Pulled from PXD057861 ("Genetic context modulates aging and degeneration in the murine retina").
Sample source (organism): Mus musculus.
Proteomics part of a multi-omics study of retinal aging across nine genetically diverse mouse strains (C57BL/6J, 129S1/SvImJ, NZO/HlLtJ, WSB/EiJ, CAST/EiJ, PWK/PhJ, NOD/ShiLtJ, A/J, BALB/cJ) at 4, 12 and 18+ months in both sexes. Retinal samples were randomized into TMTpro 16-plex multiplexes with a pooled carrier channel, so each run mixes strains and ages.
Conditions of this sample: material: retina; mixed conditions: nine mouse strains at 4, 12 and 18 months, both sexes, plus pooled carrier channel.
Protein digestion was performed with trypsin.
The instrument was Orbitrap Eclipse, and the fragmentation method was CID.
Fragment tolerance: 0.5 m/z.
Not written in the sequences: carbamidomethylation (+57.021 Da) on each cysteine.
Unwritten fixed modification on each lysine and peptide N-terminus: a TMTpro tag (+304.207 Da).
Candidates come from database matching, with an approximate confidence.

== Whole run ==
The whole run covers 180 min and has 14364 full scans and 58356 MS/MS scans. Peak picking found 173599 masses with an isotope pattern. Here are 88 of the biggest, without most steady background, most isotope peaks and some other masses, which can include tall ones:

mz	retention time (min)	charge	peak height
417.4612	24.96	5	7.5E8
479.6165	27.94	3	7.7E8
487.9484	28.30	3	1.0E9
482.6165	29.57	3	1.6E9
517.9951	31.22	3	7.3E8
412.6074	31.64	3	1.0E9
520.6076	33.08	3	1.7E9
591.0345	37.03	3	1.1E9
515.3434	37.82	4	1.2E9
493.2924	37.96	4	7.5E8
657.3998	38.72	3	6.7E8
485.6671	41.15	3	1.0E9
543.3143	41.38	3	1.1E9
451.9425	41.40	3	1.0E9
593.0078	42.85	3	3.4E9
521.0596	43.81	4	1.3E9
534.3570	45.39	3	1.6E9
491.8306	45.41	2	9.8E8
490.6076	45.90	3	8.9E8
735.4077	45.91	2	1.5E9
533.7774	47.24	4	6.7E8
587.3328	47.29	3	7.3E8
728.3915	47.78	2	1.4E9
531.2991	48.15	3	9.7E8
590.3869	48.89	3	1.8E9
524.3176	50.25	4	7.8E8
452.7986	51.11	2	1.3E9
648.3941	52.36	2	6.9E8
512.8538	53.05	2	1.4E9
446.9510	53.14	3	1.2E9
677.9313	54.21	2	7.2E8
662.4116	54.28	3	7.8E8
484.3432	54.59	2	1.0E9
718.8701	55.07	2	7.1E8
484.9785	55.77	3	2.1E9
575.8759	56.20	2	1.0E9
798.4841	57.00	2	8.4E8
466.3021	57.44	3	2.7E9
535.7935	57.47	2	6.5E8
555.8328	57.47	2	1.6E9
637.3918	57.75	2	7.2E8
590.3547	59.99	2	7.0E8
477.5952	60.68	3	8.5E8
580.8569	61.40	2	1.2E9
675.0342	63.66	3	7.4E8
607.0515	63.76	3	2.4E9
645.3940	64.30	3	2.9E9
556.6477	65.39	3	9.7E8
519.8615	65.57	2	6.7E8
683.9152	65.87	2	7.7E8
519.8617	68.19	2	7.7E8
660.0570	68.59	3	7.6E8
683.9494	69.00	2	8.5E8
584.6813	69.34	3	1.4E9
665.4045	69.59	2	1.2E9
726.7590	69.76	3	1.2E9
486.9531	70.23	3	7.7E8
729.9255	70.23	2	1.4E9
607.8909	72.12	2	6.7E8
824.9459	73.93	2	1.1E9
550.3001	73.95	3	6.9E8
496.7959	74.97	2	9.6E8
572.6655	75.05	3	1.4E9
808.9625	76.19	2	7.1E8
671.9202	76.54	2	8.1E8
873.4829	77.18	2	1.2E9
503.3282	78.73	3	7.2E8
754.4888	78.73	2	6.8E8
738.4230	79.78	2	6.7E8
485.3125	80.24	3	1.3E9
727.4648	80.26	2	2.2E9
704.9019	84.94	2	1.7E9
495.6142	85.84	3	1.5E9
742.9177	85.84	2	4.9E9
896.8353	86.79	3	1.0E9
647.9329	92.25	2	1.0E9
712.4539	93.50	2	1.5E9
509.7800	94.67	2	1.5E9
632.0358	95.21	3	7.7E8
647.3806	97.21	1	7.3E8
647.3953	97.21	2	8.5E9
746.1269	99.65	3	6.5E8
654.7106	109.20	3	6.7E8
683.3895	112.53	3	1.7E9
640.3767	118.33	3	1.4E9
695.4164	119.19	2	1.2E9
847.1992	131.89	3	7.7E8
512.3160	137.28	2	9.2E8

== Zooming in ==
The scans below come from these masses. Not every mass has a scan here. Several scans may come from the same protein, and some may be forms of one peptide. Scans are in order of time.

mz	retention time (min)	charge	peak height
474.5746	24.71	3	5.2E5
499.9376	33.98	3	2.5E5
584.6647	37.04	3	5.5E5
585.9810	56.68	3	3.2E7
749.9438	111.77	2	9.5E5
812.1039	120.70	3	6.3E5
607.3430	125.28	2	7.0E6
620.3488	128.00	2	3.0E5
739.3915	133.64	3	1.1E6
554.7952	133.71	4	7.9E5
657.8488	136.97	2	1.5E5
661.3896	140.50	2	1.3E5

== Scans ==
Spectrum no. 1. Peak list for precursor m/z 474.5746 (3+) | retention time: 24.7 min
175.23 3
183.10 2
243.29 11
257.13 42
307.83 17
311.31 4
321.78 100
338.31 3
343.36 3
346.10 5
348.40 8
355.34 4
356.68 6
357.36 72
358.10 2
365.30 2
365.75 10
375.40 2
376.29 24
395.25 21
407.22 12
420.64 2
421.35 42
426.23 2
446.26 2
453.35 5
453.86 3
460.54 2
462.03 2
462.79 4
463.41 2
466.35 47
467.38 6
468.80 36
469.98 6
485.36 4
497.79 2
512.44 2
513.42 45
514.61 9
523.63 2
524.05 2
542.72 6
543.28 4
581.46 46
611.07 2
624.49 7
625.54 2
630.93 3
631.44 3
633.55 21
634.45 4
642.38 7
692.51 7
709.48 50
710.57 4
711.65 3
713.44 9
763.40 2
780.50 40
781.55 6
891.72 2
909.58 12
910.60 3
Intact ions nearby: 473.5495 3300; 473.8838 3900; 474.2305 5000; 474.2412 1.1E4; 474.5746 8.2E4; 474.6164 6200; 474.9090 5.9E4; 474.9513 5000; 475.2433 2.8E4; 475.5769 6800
Assignments: 175.23 y1, 257.13 b2^2+, 321.78 b3^2+, 338.31 y2, 348.40 a1 or b4-H2O^2+, 355.34 y6^2+, 357.36 b4^2+, 376.29 b1, 395.25 y3, 421.35 b5^2+, 466.35 y4, 467.38 y4 iso1, 468.80 precursor-H2O^3+, 485.36 a2, 513.42 b2, 581.46 y5, 642.38 b3, 709.48 y6, 710.57 y6 iso1, 713.44 b4, 763.40 y7-NH3, 780.50 y7, 781.55 y7 iso1, 909.58 y8, 910.60 y8 iso1
Match: AHEAQDAGYR, probability 0.99
Protein: Protein phosphatase 3 catalytic subunit alpha (Ppp3ca, P63328) (or a close relative)

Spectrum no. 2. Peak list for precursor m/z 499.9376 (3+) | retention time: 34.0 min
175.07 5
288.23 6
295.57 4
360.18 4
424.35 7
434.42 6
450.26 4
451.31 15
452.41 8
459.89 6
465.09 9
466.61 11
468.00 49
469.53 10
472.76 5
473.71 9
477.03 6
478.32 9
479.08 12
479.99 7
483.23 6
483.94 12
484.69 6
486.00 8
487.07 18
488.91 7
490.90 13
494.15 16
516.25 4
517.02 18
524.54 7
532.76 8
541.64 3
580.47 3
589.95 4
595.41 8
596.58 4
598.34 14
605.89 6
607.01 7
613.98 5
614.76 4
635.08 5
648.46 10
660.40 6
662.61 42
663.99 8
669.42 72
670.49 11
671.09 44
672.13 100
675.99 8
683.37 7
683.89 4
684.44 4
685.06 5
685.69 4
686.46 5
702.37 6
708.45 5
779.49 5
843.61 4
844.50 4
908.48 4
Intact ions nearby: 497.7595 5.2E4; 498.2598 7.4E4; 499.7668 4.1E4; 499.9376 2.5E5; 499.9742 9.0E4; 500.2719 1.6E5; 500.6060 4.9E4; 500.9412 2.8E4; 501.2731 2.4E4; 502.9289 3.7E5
Assignments: 175.07 y1, 494.15 precursor-H2O^3+, 517.02 b6^2+, 532.76 y8^2+, 595.41 y4, 598.34 b7^2+, 662.61 b8^2+, 702.37 b3-NH3, 708.45 y5, 779.49 y6, 908.48 y7
Match: EREALEYQR, probability 0.99
Protein: SWI/SNF complex subunit SMARCC2 (Smarcc2, Q6PDG5)

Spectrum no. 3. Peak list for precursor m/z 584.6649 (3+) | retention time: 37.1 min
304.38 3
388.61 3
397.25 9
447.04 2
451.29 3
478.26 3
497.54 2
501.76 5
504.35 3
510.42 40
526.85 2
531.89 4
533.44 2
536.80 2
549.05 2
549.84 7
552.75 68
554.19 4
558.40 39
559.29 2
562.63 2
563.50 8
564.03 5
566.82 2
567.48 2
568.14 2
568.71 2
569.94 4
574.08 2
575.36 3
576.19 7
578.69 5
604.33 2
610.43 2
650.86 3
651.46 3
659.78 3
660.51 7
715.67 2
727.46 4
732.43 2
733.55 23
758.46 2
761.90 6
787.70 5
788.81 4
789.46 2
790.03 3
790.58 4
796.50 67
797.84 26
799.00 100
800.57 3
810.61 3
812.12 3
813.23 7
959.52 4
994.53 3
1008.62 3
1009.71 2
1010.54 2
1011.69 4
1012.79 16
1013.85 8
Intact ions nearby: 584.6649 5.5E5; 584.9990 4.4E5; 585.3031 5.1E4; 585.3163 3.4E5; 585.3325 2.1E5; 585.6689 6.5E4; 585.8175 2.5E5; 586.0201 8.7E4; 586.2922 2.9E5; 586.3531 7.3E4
Assignments: 397.25 y4^2+, 451.29 y1, 510.42 y6^2+, 533.44 b2, 604.33 b3, 610.43 y8^2+, 733.55 b4, 959.52 b6
Match: EVAEPEGERK, probability 0.99
Protein: SWI/SNF complex subunit SMARCC2 (Smarcc2, Q6PDG5)

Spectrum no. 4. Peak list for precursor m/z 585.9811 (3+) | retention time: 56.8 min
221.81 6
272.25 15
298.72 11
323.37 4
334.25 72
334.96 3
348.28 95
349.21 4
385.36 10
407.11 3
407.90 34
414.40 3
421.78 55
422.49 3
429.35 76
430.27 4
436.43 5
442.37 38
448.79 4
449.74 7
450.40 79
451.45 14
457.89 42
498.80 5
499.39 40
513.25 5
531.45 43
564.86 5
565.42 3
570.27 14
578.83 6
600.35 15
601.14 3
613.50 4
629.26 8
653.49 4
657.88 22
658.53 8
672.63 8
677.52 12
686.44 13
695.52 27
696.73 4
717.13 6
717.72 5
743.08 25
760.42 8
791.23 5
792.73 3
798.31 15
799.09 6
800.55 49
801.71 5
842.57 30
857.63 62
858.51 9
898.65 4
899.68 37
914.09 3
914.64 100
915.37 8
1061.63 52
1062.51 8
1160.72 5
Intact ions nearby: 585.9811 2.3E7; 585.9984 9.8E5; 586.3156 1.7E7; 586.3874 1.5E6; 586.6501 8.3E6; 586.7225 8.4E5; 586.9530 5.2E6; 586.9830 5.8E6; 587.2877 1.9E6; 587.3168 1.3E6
Assignments: 221.81 b1^2+, 272.25 y2, 298.72 b3^2+, 348.28 b4^2+, 385.36 y3, 414.40 a1, 421.78 b5^2+, 429.35 y7^2+, 442.37 b1, 448.79 y8-H2O^2+, 450.40 b6^2+, 457.89 y8^2+, 498.80 b7^2+, 499.39 b2, 531.45 y9^2+, 578.83 b8^2+, 600.35 y5, 613.50 b9-H2O^2+, 629.26 y11^2+, 657.88 y12^2+, 677.52 b4-H2O or b10-H2O^2+, 686.44 b10^2+, 695.52 b4, 743.08 b11^2+, 760.42 y6, 842.57 b5, 857.63 y7, 858.51 y7 iso1, 899.68 b6, 914.64 y8, 1061.63 y9, 1062.51 y9 iso1, 1160.72 y10
Match: HGPVFGPCSQLPR, probability 0.99
Protein: Retinaldehyde-binding protein 1 (Rlbp1, Q9Z275)

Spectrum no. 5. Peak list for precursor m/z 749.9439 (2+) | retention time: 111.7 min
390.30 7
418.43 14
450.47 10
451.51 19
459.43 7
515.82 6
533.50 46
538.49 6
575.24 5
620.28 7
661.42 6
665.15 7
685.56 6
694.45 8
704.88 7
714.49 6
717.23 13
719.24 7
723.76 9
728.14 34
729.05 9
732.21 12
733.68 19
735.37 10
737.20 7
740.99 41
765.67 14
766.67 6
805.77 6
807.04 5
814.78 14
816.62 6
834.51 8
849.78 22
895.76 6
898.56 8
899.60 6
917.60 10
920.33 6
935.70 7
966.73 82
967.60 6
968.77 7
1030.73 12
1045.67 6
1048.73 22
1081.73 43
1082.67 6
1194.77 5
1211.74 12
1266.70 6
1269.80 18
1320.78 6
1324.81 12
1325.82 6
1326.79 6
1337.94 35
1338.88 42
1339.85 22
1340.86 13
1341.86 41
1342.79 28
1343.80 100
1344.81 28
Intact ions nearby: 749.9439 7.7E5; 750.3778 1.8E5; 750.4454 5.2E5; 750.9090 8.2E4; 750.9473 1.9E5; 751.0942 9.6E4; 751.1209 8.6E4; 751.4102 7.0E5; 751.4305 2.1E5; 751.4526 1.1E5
Assignments: 418.43 b1, 451.51 y3, 533.50 b2, 733.68 b4, 740.99 precursor-H2O^2+, 816.62 b5-H2O, 834.51 b5, 917.60 b6-H2O, 935.70 b6, 966.73 y8, 967.60 y8 iso1, 1030.73 b7-H2O, 1048.73 b7, 1081.73 y9, 1082.67 y9 iso1, 1194.77 b8-NH3, 1211.74 b8, 1324.81 b9, 1325.82 b9 iso1
Match: LDSLTTLYLR, probability 0.99
Protein: Leucine-rich repeat protein SHOC-2 (Shoc2, O88520)

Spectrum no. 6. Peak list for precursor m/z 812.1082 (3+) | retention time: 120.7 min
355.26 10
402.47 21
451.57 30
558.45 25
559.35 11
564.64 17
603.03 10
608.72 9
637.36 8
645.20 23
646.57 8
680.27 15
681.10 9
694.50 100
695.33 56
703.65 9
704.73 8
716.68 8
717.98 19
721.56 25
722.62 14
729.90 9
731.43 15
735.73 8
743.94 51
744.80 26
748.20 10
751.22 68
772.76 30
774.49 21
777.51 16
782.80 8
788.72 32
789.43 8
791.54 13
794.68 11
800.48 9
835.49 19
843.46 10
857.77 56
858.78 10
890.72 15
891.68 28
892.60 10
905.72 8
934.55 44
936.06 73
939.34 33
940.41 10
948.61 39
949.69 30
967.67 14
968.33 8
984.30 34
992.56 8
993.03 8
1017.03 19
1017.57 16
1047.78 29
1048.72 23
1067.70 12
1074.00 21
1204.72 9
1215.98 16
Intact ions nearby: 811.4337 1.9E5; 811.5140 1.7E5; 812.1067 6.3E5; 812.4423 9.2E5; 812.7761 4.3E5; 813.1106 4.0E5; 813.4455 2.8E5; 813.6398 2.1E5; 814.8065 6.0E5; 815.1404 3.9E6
Assignments: 402.47 y3, 558.45 y5, 559.35 y5 iso1, 646.57 b3, 694.50 b9^2+, 721.56 y6, 722.62 y6 iso1, 743.94 b10^2+, 751.22 y14^2+, 772.76 b11^2+, 774.49 b4, 857.77 b13^2+, 891.68 y8, 892.60 y8 iso1, 934.55 b5, 939.34 b14^2+, 948.61 y9, 949.69 y9 iso1, 967.67 b15^2+, 1017.03 b16^2+, 1047.78 y10, 1048.72 y10 iso1, 1074.00 b17^2+
Match: VEIQCPEQVVGGIYGVLNR, probability 0.99
Protein: Elongation factor 2 (Eef2, P58252)

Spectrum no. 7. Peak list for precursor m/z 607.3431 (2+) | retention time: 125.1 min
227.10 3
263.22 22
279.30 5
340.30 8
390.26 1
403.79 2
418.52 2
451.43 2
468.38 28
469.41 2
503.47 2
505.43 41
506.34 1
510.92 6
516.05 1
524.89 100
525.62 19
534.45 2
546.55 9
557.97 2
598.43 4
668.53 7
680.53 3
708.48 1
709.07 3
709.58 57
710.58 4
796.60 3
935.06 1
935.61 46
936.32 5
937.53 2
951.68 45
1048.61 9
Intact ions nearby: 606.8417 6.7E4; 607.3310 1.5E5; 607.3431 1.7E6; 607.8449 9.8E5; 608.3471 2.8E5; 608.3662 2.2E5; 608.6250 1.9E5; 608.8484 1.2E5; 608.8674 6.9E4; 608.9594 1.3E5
Assignments: 279.30 y2, 418.52 b1, 505.43 y4, 506.34 y4 iso1, 546.55 b2, 598.43 precursor-H2O^2+, 668.53 y5, 709.58 b3, 710.58 b3 iso1, 796.60 y6, 935.61 b5, 1048.61 b6
Match: LQYPELF, probability 0.99
Protein: Retinaldehyde-binding protein 1 (Rlbp1, Q9Z275)

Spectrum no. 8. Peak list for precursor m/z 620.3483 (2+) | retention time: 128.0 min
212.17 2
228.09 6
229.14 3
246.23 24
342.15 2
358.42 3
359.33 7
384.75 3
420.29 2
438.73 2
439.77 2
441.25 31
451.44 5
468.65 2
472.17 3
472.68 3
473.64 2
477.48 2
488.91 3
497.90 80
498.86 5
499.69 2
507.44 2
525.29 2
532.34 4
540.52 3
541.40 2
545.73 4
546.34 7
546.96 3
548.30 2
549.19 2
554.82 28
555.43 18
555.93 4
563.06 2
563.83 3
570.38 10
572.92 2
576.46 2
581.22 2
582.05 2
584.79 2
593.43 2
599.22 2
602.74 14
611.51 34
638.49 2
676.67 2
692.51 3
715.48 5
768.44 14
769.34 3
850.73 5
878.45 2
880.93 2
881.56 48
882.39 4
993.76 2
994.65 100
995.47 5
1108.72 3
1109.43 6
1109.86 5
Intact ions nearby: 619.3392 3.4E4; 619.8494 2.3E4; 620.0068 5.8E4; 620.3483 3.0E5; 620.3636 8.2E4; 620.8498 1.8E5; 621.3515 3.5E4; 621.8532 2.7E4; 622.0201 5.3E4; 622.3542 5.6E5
Assignments: 246.23 y2, 359.33 y3, 420.29 b1, 546.34 b3-H2O, 611.51 precursor-H2O^2+, 768.44 b5, 769.34 b5 iso1, 881.56 b6, 882.39 b6 iso1, 994.65 b7, 995.47 b7 iso1, 1108.72 b8
Match: DGSGFLINL, probability 0.99
Protein: Elongation factor 2 (Eef2, P58252)

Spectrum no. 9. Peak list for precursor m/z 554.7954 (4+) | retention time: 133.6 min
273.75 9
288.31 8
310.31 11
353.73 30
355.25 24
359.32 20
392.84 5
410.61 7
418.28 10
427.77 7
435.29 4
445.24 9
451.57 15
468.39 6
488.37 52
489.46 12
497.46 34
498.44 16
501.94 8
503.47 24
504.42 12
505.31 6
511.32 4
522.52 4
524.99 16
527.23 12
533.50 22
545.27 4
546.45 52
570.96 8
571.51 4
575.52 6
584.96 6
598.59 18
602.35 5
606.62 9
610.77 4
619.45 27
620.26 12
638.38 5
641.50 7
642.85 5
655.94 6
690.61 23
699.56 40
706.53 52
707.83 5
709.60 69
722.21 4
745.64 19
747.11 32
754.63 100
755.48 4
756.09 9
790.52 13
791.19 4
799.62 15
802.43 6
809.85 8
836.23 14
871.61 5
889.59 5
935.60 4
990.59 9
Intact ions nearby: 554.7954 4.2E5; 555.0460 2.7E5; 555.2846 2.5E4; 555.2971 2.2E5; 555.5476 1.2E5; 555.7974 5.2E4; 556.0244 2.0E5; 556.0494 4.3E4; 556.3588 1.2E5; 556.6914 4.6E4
Compared with scan 7, the neutral mass is about 1002.48 Da heavier. Recurring here: scan 7's b1, b2, b3 and b5.
Assignments: 288.31 y2, 310.31 y5^2+, 353.73 y6^2+, 359.32 y3, 418.28 b1, 488.37 y4, 489.46 y4 iso1, 511.32 y9^2+, 546.45 b2, 584.96 y10^2+, 598.59 b7^2+, 602.35 y5-NH3, 619.45 y5, 620.26 y5 iso1, 641.50 y11^2+, 655.94 b8^2+, 690.61 b9-H2O^2+, 699.56 b9^2+, 706.53 y6, 709.60 b3, 745.64 y13-H2O^2+, 747.11 b10-H2O^2+, 754.63 y13^2+, 756.09 b10^2+, 790.52 b11-H2O^2+, 799.62 b11^2+, 836.23 y14^2+, 889.59 y8-NH3, 935.60 b5
Match: LQYPELFDSLSMEALR, probability 0.99
Protein: Retinaldehyde-binding protein 1 (Rlbp1, Q9Z275)

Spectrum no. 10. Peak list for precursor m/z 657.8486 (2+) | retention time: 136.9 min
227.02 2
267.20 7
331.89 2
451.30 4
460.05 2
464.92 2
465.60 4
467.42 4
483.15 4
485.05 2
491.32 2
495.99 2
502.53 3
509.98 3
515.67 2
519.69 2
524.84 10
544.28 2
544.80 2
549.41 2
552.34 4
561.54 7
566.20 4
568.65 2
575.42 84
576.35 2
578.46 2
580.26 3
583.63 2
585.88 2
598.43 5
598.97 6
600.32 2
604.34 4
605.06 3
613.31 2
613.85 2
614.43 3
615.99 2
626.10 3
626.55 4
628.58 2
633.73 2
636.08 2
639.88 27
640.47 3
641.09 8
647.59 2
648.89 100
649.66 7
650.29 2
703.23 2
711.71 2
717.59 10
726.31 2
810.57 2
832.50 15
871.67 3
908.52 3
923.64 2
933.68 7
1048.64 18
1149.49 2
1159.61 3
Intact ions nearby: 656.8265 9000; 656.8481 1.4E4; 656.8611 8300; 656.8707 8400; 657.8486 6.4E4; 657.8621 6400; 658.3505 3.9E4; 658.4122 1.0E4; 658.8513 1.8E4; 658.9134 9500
Assignments: 267.20 y2, 483.15 y4, 491.32 b1, 580.26 y5-H2O, 598.43 y5, 604.34 b2, 648.89 precursor-H2O^2+, 717.59 b3, 832.50 b4, 933.68 b5, 1048.64 b6, 1149.49 b7
Match: WILDTDTF, probability 0.99
Protein: SWI/SNF complex subunit SMARCC2 (Smarcc2, Q6PDG5)

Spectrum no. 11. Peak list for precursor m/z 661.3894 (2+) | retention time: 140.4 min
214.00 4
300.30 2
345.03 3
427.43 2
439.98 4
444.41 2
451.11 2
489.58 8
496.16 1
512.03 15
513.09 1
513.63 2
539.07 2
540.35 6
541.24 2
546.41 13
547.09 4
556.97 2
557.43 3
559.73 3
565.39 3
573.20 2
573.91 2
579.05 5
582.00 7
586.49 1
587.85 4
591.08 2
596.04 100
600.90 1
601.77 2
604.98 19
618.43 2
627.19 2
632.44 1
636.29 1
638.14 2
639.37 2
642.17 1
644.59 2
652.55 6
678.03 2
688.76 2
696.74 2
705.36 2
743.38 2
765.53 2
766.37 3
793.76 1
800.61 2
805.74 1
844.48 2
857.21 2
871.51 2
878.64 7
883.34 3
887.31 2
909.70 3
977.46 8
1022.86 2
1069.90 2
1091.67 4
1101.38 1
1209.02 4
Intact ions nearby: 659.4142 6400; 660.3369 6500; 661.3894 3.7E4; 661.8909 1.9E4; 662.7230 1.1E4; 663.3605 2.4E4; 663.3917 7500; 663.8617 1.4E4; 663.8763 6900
Assignments: 444.41 y4, 540.35 y5-NH3, 541.24 y5-NH3 iso1, 557.43 y5, 652.55 precursor-H2O^2+, 765.53 b4, 878.64 b5, 977.46 b6, 1091.67 b7
Match: VTEMLVNVL, probability 0.85
Protein: Protein phosphatase 3 catalytic subunit alpha (Ppp3ca, P63328) (or a close relative)

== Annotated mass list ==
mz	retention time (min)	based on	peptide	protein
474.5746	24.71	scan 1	AHEAQDAGYR	Ppp3ca (or a close relative)
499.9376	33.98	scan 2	EREALEYQR	Smarcc2
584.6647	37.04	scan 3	EVAEPEGERK	Smarcc2
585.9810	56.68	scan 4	HGPVFGPCSQLPR	Rlbp1
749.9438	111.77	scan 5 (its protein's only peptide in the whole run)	LDSLTTLYLR	Shoc2 (rests on one peptide)
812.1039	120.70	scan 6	VEIQCPEQVVGGIYGVLNR	Eef2
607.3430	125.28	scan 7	LQYPELF	Rlbp1
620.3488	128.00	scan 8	DGSGFLINL	Eef2
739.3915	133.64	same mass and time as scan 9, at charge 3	LQYPELFDSLSMEALR	Rlbp1
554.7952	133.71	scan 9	LQYPELFDSLSMEALR	Rlbp1
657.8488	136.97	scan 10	WILDTDTF	Smarcc2
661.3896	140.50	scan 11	VTEMLVNVL	Ppp3ca (or a close relative)

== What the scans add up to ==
- Scans 1 and 11: 2 peptides of Protein phosphatase 3 catalytic subunit alpha (Ppp3ca, P63328). These scans cover residues 280-289 and 361-369 of its 521 residues. Each could also come from a close relative.
- Scans 2, 3 and 10: 3 peptides of SWI/SNF complex subunit SMARCC2 (Smarcc2, Q6PDG5). These scans cover residues 241-248, 837-846 and 916-924 of its 1213 residues.
- Scans 4, 7 and 9: 3 peptides of Retinaldehyde-binding protein 1 (Rlbp1, Q9Z275). These scans cover residues 30-42 and 122-137 of its 317 residues.
- Scans 6 and 8: 2 peptides of Elongation factor 2 (Eef2, P58252). These scans cover residues 94-102 and 747-765 of its 858 residues.